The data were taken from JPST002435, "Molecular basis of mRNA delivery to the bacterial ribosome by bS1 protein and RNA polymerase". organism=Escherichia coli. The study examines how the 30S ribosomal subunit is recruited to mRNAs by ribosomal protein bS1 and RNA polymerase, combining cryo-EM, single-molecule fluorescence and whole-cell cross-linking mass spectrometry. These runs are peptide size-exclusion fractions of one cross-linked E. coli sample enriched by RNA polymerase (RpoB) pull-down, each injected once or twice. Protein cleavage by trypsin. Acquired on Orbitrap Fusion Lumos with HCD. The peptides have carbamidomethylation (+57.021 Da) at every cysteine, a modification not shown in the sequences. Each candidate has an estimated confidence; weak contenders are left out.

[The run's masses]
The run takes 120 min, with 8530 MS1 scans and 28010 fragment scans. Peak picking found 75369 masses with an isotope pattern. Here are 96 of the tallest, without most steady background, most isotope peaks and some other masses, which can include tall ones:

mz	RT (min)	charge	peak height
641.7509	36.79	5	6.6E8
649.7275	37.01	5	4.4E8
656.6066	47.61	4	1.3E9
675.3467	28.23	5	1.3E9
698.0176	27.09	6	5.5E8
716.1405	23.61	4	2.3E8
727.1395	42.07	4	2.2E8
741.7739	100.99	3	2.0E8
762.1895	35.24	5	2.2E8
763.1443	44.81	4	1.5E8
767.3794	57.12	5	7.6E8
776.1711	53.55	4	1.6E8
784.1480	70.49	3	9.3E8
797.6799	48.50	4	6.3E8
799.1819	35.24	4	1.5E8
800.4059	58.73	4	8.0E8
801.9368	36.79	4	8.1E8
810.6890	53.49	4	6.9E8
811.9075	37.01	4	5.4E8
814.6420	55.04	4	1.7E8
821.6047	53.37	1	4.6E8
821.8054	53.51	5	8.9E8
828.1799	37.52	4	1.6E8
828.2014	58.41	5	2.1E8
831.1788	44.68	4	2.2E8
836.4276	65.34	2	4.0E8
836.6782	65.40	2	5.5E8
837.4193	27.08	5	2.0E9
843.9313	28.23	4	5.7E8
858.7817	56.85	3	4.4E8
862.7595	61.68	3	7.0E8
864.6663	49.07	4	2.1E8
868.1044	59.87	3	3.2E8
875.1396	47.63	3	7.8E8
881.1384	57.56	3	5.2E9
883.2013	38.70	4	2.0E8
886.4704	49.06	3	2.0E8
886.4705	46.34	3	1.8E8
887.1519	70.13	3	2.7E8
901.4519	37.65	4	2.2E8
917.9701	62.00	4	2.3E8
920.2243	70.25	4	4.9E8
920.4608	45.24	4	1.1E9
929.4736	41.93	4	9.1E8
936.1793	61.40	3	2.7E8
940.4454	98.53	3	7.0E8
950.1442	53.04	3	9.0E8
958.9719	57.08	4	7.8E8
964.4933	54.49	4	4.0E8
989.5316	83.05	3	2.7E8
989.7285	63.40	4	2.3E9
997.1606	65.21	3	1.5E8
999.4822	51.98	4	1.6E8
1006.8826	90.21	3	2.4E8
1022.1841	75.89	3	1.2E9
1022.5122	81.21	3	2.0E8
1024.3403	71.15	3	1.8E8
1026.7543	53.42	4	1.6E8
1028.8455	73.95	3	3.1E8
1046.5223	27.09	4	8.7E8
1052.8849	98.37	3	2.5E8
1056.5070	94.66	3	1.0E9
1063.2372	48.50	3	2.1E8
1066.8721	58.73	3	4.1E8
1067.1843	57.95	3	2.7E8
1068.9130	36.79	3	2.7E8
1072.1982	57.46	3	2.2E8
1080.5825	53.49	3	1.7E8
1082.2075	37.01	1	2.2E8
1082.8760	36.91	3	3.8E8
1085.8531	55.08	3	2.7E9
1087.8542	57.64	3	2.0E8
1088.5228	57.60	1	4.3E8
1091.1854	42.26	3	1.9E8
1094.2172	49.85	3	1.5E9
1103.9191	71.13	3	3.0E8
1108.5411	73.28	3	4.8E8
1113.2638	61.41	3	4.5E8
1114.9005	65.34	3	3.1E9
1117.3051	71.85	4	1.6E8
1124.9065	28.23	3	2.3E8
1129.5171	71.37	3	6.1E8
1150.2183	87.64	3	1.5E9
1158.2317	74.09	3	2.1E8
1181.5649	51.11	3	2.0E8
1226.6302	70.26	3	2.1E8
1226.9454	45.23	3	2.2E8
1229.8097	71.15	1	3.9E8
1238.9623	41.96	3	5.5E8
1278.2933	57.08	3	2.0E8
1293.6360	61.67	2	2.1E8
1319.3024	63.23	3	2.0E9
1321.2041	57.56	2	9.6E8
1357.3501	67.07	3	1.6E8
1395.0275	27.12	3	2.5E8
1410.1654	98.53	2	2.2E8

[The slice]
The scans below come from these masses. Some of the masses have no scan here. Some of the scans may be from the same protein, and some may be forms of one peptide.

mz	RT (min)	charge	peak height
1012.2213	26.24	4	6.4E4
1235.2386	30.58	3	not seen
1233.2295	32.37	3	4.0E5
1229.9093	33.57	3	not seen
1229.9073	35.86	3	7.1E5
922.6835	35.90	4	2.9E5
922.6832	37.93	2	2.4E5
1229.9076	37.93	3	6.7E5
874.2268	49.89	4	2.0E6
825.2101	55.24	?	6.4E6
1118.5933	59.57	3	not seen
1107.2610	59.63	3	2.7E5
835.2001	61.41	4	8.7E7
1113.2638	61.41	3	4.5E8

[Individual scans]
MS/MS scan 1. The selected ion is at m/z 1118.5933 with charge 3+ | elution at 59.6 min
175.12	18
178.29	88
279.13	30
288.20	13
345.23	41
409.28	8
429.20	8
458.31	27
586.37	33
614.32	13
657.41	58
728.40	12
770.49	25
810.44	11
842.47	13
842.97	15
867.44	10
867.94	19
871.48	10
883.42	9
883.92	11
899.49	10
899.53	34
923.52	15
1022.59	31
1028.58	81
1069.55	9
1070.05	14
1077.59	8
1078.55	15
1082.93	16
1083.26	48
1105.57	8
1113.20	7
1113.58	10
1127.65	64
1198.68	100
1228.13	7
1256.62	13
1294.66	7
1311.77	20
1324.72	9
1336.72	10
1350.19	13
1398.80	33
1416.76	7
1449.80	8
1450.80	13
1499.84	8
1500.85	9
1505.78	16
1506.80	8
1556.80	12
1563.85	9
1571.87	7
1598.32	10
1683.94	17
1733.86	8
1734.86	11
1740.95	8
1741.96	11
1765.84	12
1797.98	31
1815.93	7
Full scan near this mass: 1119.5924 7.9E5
Identified fragments: nothing assigned
Sequence: no peptide assigned

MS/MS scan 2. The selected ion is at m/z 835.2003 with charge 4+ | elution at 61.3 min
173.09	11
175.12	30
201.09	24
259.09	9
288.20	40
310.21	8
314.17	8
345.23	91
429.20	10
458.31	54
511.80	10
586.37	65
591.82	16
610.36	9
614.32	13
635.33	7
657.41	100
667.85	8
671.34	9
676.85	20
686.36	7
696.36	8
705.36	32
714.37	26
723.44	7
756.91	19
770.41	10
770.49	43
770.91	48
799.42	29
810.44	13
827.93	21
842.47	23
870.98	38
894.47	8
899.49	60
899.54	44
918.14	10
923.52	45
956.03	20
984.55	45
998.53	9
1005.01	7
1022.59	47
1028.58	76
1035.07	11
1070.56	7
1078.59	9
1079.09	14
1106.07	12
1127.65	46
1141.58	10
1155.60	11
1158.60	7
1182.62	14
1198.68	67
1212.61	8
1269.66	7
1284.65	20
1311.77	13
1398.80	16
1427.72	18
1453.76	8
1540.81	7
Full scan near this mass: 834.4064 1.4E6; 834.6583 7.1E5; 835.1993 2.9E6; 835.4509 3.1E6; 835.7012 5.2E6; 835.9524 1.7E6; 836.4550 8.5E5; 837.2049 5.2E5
Identified fragments: 175.12 = y1 +R, 288.20 = y2 +I, 345.23 = y3 +G, 458.31 = y4 +L, 586.37 = y5 +Q, 657.41 = y6 +A, 770.49 = y7 +L, 899.54 = y8 +E, 1028.58 = y9 +E, 1127.65 = y10 +V, 1198.68 = y11 +A, 1311.77 = y12 +I, 1398.80 = y13 +S, 842.47 = y16++ +PST, 870.98 = y17++ +G, 899.49 = y18++ +G, 956.03 = y19++ +I, 984.55 = y20++ +G, 1035.07 = y21++ +T, 1078.59 = y22++ +S, 1158.60 = y23++ +C, 756.91 = y30++++, 201.09 = b2 +AE, 314.17 = b3 +L, 429.20 = b4 +D, 614.32 = b6 +GK, 810.44 = b8 +PV, 923.52 = b9 +I, 1022.59 = b10 +V, 511.80 = b10++, 1182.62 = b11 +C, 591.82 = b11++, 1269.66 = b12 +S, 635.33 = b12++, 1427.72 = b14 +TG, 714.37 = b14++, 1540.81 = b15 +I, 770.91 = b15++, 799.42 = b16++ +G, 827.93 = b17++ +G, 1070.56 = b22++, 1106.07 = b23++ +A, 1155.60 = b24++ +V, 1284.65 = b26++ +EE, 676.85 = b13-H2O++, 705.36 = b14-H2O++, 1005.01 = b21-H2O++, 173.09 = a2, 259.09 = EE internal, 310.21 = PVI internal, 1079.09 = y22++ M+1
Sequence: AELDGKPVIVCSTGIGGPSTSIAVEELAQLGIR (0.99)
Source protein: Uridine phosphorylase (udp, P12758)

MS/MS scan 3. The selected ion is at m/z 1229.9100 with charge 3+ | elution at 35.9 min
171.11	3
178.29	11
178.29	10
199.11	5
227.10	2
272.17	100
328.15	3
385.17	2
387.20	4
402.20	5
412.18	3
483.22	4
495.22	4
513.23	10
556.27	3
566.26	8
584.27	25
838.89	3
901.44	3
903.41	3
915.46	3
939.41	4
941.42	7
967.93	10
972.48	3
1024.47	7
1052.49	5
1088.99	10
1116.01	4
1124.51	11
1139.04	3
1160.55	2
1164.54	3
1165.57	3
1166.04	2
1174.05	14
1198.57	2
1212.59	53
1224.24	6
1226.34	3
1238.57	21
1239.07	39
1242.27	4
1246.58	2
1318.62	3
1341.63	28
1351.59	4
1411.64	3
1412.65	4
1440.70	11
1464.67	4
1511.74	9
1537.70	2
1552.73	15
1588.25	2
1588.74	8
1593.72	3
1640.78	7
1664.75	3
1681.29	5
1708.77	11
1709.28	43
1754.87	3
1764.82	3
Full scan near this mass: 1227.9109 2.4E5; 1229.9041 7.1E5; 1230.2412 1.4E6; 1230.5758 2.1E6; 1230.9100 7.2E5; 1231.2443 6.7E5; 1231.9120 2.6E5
Identified fragments: 272.17 = y2 +PR, 387.20 = y3 +D, 901.44 = y8, 972.48 = y9 +A, 1212.59 = y11 +PE[+14.0157], 1341.63 = y12 +E, 1440.70 = y13 +V, 1511.74 = y14 +A, 1640.78 = y15 +E, 1139.04 = y20++, 1318.62 = y23++ +IMD, 1552.73 = y27++, 1588.25 = y28++ +A, 199.11 = b2 +TP, 328.15 = b3 +E, 385.17 = b4 +G, 513.23 = b5 +Q, 584.27 = b6 +A, 939.41 = b9 +PEE, 1052.49 = b10 +I, 1165.57 = b11 +I, 1411.64 = b13 +MD, 838.89 = b15++ +QH, 903.41 = b16++ +E, 967.93 = b17++ +E, 1024.47 = b18++ +I, 1088.99 = b19++ +E, 1124.51 = b20++ +A, 1174.05 = b21++ +V, 1238.57 = b22++ +E, 1537.70 = b28++, 1708.77 = b31++ +QVD, 495.22 = b5-H2O, 566.26 = b6-H2O, 1116.01 = b20-NH3++, 1464.67 = b27-NH3++, 171.11 = a2, 556.27 = a6, 1224.24 = parent-NH3+++, 227.10 = PE internal, 412.18 = PEGQ internal, 483.22 = PEGQA internal, 1239.07 = b22++ M+1, 1412.65 = b13 M+1, 1588.74 = y28++ M+1, 1709.28 = b31++ M+1
Sequence: TPEGQAPEEIIMDQHEEIEAVEPE[+14.0157]ASAEQVDPR (0.85)
Source protein: Protein GrpE (grpE, Q7ABI1)

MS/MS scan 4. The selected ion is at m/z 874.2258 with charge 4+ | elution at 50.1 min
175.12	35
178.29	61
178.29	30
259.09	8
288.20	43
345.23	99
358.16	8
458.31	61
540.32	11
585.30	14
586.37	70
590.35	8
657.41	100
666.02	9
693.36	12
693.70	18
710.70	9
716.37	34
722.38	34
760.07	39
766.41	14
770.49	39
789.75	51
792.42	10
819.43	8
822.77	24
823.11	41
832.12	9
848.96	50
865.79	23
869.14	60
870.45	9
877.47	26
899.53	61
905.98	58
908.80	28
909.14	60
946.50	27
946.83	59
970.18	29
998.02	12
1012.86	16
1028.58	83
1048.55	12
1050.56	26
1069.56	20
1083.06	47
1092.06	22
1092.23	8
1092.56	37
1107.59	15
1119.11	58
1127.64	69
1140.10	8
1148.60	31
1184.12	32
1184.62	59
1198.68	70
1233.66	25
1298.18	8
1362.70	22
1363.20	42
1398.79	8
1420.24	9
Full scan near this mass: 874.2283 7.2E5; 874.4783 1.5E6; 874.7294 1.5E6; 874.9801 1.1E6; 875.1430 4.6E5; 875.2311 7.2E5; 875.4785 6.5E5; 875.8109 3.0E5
Compared with scan 2, the neutral mass is about 156.10 Da heavier. Recurring here: that scan's y5, y6, y7, y8, y9, y10, y11 and y13. Moved by the same mass, divided by the ion's charge: that scan's b4 to 585.30 (b5 here), b14++ to 792.42 (b15++ here), b15++ to 848.96 (b16++ here), b16++ to 877.47 (b17++ here), b17++ to 905.98 (b18++ here).
Identified fragments: 175.12 = y1 +R, 288.20 = y2 +I, 345.23 = y3 +G, 458.31 = y4 +L, 586.37 = y5 +Q, 657.41 = y6 +A, 770.49 = y7 +L, 899.53 = y8 +E, 1028.58 = y9 +E, 1127.64 = y10 +V, 1198.68 = y11 +A, 1398.79 = y13 +SI, 585.30 = b5, 540.32 = b10++, 792.42 = b15++, 848.96 = b16++ +I, 877.47 = b17++ +G, 905.98 = b18++ +G, 998.02 = b20++ +PS, 1048.55 = b21++ +T, 1092.06 = b22++ +S, 1148.60 = b23++ +I, 1184.12 = b24++ +A, 789.75 = b24+++, 1233.66 = b25++ +V, 822.77 = b25+++, 1298.18 = b26++ +E, 865.79 = b26+++, 1362.70 = b27++ +E, 908.80 = b27+++, 946.50 = b28+++ +L, 970.18 = b29+++ +A, 1012.86 = b30+++ +Q, 1050.56 = b31+++ +L, 1069.56 = b32+++ +G, 1083.06 = b22-H2O++, 1140.10 = b23-NH3++, 259.09 = EE internal, 358.16 = ELD internal, 823.11 = b25+++ M+1, 909.14 = b27+++ M+1, 946.83 = b28+++ M+1, 1092.56 = b22++ M+1, 1184.62 = b24++ M+1, 1363.20 = b27++ M+1
Sequence: RAELDGKPVIVCSTGIGGPSTSIAVEELAQLGIR (0.99)
Source protein: Uridine phosphorylase (udp, P12758)

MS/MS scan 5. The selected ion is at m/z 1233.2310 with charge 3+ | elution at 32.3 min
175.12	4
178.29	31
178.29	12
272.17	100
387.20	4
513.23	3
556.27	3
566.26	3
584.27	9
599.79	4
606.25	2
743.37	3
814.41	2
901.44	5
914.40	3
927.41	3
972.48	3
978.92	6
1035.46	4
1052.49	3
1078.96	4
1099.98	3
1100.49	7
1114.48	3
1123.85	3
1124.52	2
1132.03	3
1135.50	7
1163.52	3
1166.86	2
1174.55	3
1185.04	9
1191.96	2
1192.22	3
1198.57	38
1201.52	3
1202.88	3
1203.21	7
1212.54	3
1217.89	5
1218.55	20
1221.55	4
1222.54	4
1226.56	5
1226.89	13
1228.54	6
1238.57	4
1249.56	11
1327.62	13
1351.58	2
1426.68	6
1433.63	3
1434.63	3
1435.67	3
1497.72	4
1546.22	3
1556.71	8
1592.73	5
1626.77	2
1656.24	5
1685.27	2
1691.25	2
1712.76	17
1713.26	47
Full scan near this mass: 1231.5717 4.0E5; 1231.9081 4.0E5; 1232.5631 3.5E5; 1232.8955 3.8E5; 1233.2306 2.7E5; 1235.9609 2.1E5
Against scan 3, this peptide measures about 9.96 Da heavier. Recurring here: that scan's b5, b6, b10, y2, y3, y8 and y9.
Identified fragments: 175.12 = y1 +R, 272.17 = y2 +P, 387.20 = y3 +D, 743.37 = y6 +EQV, 814.41 = y7 +A, 901.44 = y8 +S, 972.48 = y9 +A, 1198.57 = y11 +PE, 599.79 = y11++, 1327.62 = y12 +E, 1426.68 = y13 +V, 1497.72 = y14 +A, 1626.77 = y15 +E, 1132.03 = y20++, 1201.52 = y21++ +D[+23.9581], 513.23 = b5, 584.27 = b6 +A, 1052.49 = b10, 1656.24 = b30++, 566.26 = b6-H2O, 1035.46 = b10-NH3, 1433.63 = b26-H2O++, 556.27 = a6
Sequence: TPEGQAPEEIIMDQHEEIEAVEPEASAEQVDPR, carrying an aluminium ion in place of three protons (+23.958 Da) at an undetermined site (0.90)
Source protein: Protein GrpE (grpE, Q7ABI1)

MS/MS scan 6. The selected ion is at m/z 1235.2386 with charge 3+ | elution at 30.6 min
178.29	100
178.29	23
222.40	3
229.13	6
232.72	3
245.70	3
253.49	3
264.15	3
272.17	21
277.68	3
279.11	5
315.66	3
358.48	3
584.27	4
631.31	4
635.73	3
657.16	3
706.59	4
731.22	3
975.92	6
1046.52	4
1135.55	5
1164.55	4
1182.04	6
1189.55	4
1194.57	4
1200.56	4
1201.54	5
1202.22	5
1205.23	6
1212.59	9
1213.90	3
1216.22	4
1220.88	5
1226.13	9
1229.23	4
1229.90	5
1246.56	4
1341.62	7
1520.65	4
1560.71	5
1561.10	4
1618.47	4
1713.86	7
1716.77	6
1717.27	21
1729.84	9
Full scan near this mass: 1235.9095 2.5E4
Identified fragments: 272.17 = y2 +PR, 1212.59 = y11, 1341.62 = y12 +E, 1560.71 = y27++, 584.27 = b6, 975.92 = b17++, 1182.04 = b21++, 1246.56 = b22++ +E, 1716.77 = b31++, 1194.57 = y11-H2O, 1213.90 = parent-CH4SO+++, 1229.23 = parent-H2O+++, 1717.27 = b31++ M+1
Sequence: TPEGQAPEEIIM[+15.9949]DQHEEIEAVEPE[+14.0157]ASAEQVDPR (0.15) or TPEGQAPEEIIM[+15.9949]DQHEEIEAVEPEASAE[+14.0157]QVDPR (0.15) or TPEGQAPEEIIM[+15.9949]DQHEEIEAVEPEASAEQVD[+14.0157]PR (0.05)
Source protein: Protein GrpE (grpE, Q7ABI1), if the peptide is right

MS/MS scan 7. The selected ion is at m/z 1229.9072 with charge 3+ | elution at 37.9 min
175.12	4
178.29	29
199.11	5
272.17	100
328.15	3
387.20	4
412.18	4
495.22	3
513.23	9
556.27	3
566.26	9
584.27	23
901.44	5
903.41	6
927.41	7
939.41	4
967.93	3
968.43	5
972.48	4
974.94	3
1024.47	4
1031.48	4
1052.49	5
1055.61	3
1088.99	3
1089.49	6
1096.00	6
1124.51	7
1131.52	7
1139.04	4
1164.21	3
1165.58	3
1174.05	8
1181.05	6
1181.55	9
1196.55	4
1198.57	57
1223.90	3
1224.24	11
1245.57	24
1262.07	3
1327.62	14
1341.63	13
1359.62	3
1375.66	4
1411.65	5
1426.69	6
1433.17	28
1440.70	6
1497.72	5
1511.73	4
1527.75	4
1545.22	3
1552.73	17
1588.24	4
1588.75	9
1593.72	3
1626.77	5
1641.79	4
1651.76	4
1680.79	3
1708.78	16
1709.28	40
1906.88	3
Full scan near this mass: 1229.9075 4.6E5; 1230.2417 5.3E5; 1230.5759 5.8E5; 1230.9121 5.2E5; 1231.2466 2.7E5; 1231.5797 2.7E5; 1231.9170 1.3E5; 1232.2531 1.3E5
Same precursor as scan 3, but 2 min later. A modification may sit on another residue here, which would move the fragments between the two sites. Shared peaks include scan 3's b31++, y2, y3, y8, y9, y20++, y27++ and y28++.
Identified fragments: 175.12 = y1 +R, 272.17 = y2 +P, 387.20 = y3 +D, 901.44 = y8, 972.48 = y9 +A, 1198.57 = y11 +PE, 1327.62 = y12 +E, 1426.69 = y13 +V, 1497.72 = y14 +A, 1626.77 = y15 +E, 1139.04 = y20++, 1196.55 = y21++ +D, 1262.07 = y22++ +M, 1552.73 = y27++, 1588.24 = y28++ +A, 1680.79 = y30++ +GQ, 199.11 = b2 +TP, 328.15 = b3 +E, 513.23 = b5 +GQ, 584.27 = b6 +A, 939.41 = b9 +PEE, 1052.49 = b10 +I, 1165.58 = b11 +I, 1411.65 = b13 +MD, 903.41 = b16++ +QHE, 974.94 = b17++ +E[+14.0157], 1031.48 = b18++ +I, 1096.00 = b19++ +E, 1131.52 = b20++ +A, 1181.05 = b21++ +V, 1245.57 = b22++ +E, 1708.78 = b31++, 1181.55 = y11-NH3, 495.22 = b5-H2O, 566.26 = b6-H2O, 556.27 = a6, 1223.90 = parent-H2O+++, 1224.24 = parent-NH3+++, 412.18 = PEGQ internal, 1588.75 = y28++ M+1, 1709.28 = b31++ M+1
Sequence: TPEGQAPEEIIMDQHEE[+14.0157]IEAVEPEASAEQVDPR (0.70) or TPEGQAPEEIIMDQHE[+14.0157]EIEAVEPEASAEQVDPR (0.15)
Source protein: Protein GrpE (grpE, Q7ABI1)

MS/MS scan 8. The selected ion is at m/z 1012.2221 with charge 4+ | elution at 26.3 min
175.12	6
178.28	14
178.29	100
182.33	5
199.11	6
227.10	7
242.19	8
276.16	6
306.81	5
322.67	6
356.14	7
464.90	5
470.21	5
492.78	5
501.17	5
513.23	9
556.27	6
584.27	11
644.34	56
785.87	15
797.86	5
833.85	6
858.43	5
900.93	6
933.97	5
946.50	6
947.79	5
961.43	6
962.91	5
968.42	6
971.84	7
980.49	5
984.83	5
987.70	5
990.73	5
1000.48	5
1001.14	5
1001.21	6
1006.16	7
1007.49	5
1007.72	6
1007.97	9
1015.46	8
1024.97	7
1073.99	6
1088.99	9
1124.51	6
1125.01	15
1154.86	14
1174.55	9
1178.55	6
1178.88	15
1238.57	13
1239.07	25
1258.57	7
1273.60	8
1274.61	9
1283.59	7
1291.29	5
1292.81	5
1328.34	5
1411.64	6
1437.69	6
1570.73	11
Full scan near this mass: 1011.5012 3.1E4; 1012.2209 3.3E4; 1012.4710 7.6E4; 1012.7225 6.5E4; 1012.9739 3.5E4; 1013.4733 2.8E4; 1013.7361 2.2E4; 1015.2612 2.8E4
Compared with scan 3, this peptide measures about 358.15 Da heavier. The peaks in common include that scan's b2, b5, b6, b13, b19++, b20++ and b22++. Moved by the same mass: scan 3's y11 to 1570.73 (y14 here).
Identified fragments: 276.16 = y2 +EK, 644.34 = y5 +PRD, 322.67 = y5++, 858.43 = y7 +VD, 1273.60 = y11, 1570.73 = y14 +PEA, 785.87 = y14++, 1154.86 = y30+++, 1178.55 = y31+++ +A, 199.11 = b2 +TP, 513.23 = b5 +EGQ, 584.27 = b6 +A, 1411.64 = b13, 1088.99 = b19++, 1124.51 = b20++ +A, 1238.57 = b22++ +VE, 1015.46 = b18-H2O++, 556.27 = a6, 1007.72 = parent-H2O++++, 1007.97 = parent-NH3++++, 356.14 = PEE internal, 1125.01 = b20++ M+1, 1178.88 = y31+++ M+1, 1239.07 = b22++ M+1
Sequence: TPEGQAPEEIIMDQHEEIEAVEPEASAEQVDPRDEK (0.90)
Source protein: Protein GrpE (grpE, Q7ABI1)

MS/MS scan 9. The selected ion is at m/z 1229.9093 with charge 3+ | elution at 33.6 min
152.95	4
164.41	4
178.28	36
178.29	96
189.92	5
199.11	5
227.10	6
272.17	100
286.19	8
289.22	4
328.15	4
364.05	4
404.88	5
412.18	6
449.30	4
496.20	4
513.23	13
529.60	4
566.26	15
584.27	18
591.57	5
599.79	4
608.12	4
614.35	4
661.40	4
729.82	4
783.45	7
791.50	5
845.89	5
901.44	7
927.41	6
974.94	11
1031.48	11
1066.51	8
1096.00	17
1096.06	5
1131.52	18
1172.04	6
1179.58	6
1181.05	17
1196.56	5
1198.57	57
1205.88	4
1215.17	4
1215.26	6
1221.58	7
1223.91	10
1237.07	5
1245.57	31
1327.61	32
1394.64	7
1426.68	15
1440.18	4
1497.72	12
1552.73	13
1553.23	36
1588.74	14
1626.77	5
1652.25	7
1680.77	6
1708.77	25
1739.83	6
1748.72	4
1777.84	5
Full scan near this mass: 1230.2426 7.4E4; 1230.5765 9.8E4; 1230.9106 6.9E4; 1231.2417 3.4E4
Identified fragments: 272.17 = y2 +PR, 901.44 = y8, 1198.57 = y11 +PEA, 599.79 = y11++, 1327.61 = y12 +E, 1426.68 = y13 +V, 1497.72 = y14 +A, 1626.77 = y15 +E, 1739.83 = y16 +I, 1552.73 = y27++, 1680.77 = y30++ +GQA, 199.11 = b2 +TP, 328.15 = b3 +E, 513.23 = b5 +GQ, 584.27 = b6 +A, 1066.51 = b10, 1179.58 = b11 +I, 845.89 = b15++, 974.94 = b17++ +EE, 1031.48 = b18++ +I, 1096.00 = b19++ +E, 1131.52 = b20++ +A, 1181.05 = b21++ +V, 1245.57 = b22++ +E, 1708.77 = b31++, 496.20 = b5-NH3, 566.26 = b6-H2O, 1172.04 = b21-H2O++, 1223.91 = parent-H2O+++, 227.10 = PE internal, 412.18 = PEGQ internal, 1553.23 = y27++ M+1
Sequence: TPEGQAPE[+14.0157]EIIMDQHEEIEAVEPEASAEQVDPR (0.45) or TPEGQAPEE[+14.0157]IIMDQHEEIEAVEPEASAEQVDPR (0.45)
Source protein: Protein GrpE (grpE, Q7ABI1)

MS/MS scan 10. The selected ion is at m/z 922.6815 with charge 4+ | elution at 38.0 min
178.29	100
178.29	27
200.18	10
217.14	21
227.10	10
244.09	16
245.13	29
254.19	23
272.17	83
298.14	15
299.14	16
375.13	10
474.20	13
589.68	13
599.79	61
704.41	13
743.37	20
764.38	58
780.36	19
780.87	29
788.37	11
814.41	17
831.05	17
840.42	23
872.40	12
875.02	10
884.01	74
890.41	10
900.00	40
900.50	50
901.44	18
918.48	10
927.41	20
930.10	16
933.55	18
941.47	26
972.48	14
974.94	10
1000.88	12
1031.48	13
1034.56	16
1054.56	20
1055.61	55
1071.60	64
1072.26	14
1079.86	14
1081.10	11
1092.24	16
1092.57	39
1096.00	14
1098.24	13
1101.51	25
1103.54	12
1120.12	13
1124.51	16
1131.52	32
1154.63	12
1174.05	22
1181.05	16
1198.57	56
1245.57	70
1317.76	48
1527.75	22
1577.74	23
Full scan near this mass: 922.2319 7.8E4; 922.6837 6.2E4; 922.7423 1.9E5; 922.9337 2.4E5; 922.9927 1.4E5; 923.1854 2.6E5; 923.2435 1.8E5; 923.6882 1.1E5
Identified fragments: nothing assigned
Sequence: no reliable match

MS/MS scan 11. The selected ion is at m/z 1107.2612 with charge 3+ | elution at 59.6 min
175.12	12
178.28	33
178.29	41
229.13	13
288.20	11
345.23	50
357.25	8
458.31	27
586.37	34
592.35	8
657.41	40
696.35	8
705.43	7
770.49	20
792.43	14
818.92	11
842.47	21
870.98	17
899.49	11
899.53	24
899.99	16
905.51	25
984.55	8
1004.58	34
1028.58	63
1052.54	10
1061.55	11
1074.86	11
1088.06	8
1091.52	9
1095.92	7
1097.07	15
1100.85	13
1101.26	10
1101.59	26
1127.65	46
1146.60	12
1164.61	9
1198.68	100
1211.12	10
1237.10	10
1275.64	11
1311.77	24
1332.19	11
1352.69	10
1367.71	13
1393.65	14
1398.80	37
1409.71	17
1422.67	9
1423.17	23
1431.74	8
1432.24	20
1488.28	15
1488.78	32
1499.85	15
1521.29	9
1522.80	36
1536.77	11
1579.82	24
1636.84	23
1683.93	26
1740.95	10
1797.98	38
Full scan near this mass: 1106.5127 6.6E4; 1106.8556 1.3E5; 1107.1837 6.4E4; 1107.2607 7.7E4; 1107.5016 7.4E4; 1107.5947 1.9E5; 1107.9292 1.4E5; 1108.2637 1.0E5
Relative to scan 2, the neutral mass is about 18.01 Da lighter. The peaks in common include scan 2's y10, y11, y12, y13, y16++, y17++, y18++ and y20++. Moved by the same mass: scan 2's b8 to 792.43, b9 to 905.51, b10 to 1004.58, b11 to 1164.61, b14 to 1409.71.
Identified fragments: 175.12 = y1 +R, 288.20 = y2 +I, 345.23 = y3 +G, 458.31 = y4 +L, 586.37 = y5 +Q, 657.41 = y6 +A, 770.49 = y7 +L, 899.53 = y8 +E, 1028.58 = y9 +E, 1127.65 = y10 +V, 1198.68 = y11 +A, 1311.77 = y12 +I, 1398.80 = y13 +S, 1499.85 = y14 +T, 1683.93 = y16 +PS, 842.47 = y16++, 1740.95 = y17 +G, 870.98 = y17++, 1797.98 = y18 +G, 899.49 = y18++, 984.55 = y20++ +GI, 792.43 = b8, 905.51 = b9 +I, 1004.58 = b10 +V, 1164.61 = b11 +C, 1352.69 = b13 +ST, 1409.71 = b14 +G, 1522.80 = b15 +I, 1579.82 = b16 +G, 1636.84 = b17 +G, 818.92 = b17++, 1061.55 = b22++, 1097.07 = b23++ +A, 1146.60 = b24++ +V, 1211.12 = b25++ +E, 1275.64 = b26++ +E, 1332.19 = b27++ +L, 1367.71 = b28++ +A, 1431.74 = b29++ +Q, 1488.28 = b30++ +L, 696.35 = b14-H2O++, 1052.54 = b22-H2O++, 1088.06 = b23-H2O++, 1101.26 = parent-H2O+++, 1101.59 = parent-NH3+++, 899.99 = y18++ M+1, 1432.24 = b29++ M+1, 1488.78 = b30++ M+1
Sequence: AELD[-18.0106]GKPVIVCSTGIGGPSTSIAVEELAQLGIR (0.55) or AE[-18.0106]LDGKPVIVCSTGIGGPSTSIAVEELAQLGIR (0.30)
Source protein: Uridine phosphorylase (udp, P12758)

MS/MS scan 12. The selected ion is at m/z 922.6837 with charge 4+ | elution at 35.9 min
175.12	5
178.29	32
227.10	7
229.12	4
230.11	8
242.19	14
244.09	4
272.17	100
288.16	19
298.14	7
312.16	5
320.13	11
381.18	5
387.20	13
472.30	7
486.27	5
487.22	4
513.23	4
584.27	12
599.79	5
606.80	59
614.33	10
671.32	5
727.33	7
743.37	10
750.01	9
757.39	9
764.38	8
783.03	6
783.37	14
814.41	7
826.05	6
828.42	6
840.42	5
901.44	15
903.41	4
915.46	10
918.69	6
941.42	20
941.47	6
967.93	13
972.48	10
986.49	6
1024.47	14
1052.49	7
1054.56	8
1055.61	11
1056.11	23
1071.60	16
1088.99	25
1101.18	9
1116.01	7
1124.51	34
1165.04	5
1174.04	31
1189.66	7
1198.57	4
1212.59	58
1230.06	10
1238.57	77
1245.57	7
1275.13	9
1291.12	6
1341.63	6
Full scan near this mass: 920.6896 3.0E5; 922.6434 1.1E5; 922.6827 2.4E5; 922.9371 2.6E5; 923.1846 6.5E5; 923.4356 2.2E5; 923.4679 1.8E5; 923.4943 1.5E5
Same neutral mass as scan 3, in a different charge state and at about the same time. Recurring here: that scan's b21++, b22++, y2, y3, y8, y9, y11 and y12.
Identified fragments: 175.12 = y1 +R, 272.17 = y2 +P, 387.20 = y3 +D, 486.27 = y4 +V, 614.33 = y5 +Q, 743.37 = y6 +E, 814.41 = y7 +A, 901.44 = y8 +S, 972.48 = y9 +A, 1212.59 = y11 +PE[+14.0157], 606.80 = y11++, 1341.63 = y12 +E, 671.32 = y12++, 513.23 = b5, 584.27 = b6 +A, 1052.49 = b10, 903.41 = b16++, 967.93 = b17++ +E, 1024.47 = b18++ +I, 1088.99 = b19++ +E, 1124.51 = b20++ +A, 1174.04 = b21++ +V, 1238.57 = b22++ +E, 1116.01 = b20-NH3++, 1165.04 = b21-H2O++, 1230.06 = b22-NH3++, 227.10 = PE internal, 229.12 = VE internal, 230.11 = ASA internal, 244.09 = DQ internal, 298.14 = APE internal, 312.16 = PE[+14.0157]A internal
Sequence: TPEGQAPEEIIMDQHEEIEAVEPE[+14.0157]ASAEQVDPR (0.65) or TPEGQAPEEIIMDQHEEIEAVEPEASAE[+14.0157]QVDPR (0.15)
Source protein: Protein GrpE (grpE, Q7ABI1)

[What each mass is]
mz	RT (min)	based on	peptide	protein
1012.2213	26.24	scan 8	TPEGQAPEEIIMDQHEEIEAVEPEASAEQVDPRDEK	grpE
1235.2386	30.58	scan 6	TPEGQAPEEIIM[+15.9949]DQHEEIEAVEPE[+14.0157]ASAEQVDPR (only a guess)	grpE, if the peptide is right
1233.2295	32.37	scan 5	TPEGQAPEEIIMDQHEEIEAVEPEASAEQVDPR with an aluminium ion in place of three protons (+23.958 Da) (unlocalised)	grpE
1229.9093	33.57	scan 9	TPEGQAPE[+14.0157]EIIMDQHEEIEAVEPEASAEQVDPR (site uncertain)	grpE
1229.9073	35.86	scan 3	TPEGQAPEEIIMDQHEEIEAVEPE[+14.0157]ASAEQVDPR	grpE
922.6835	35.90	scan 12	TPEGQAPEEIIMDQHEEIEAVEPE[+14.0157]ASAEQVDPR (site uncertain)	grpE
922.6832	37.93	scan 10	no label	-
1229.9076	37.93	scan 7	TPEGQAPEEIIMDQHEE[+14.0157]IEAVEPEASAEQVDPR (site uncertain)	grpE
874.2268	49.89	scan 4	RAELDGKPVIVCSTGIGGPSTSIAVEELAQLGIR	udp
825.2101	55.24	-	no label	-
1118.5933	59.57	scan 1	no label	-
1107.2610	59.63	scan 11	AELD[-18.0106]GKPVIVCSTGIGGPSTSIAVEELAQLGIR (site uncertain)	udp
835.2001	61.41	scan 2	AELDGKPVIVCSTGIGGPSTSIAVEELAQLGIR	udp
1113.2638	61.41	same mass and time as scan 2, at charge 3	AELDGKPVIVCSTGIGGPSTSIAVEELAQLGIR	udp

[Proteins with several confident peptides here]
- Scans 2, 4 and 11: 2 peptides of Uridine phosphorylase (udp, P12758). These scans cover residues 54-87 of its 253 residues.
- Scans 3, 5, 7, 8, 9 and 12: 2 peptides of Protein GrpE (grpE, Q7ABI1). These scans cover residues 8-43 of its 197 residues. Scan 6 may belong here too.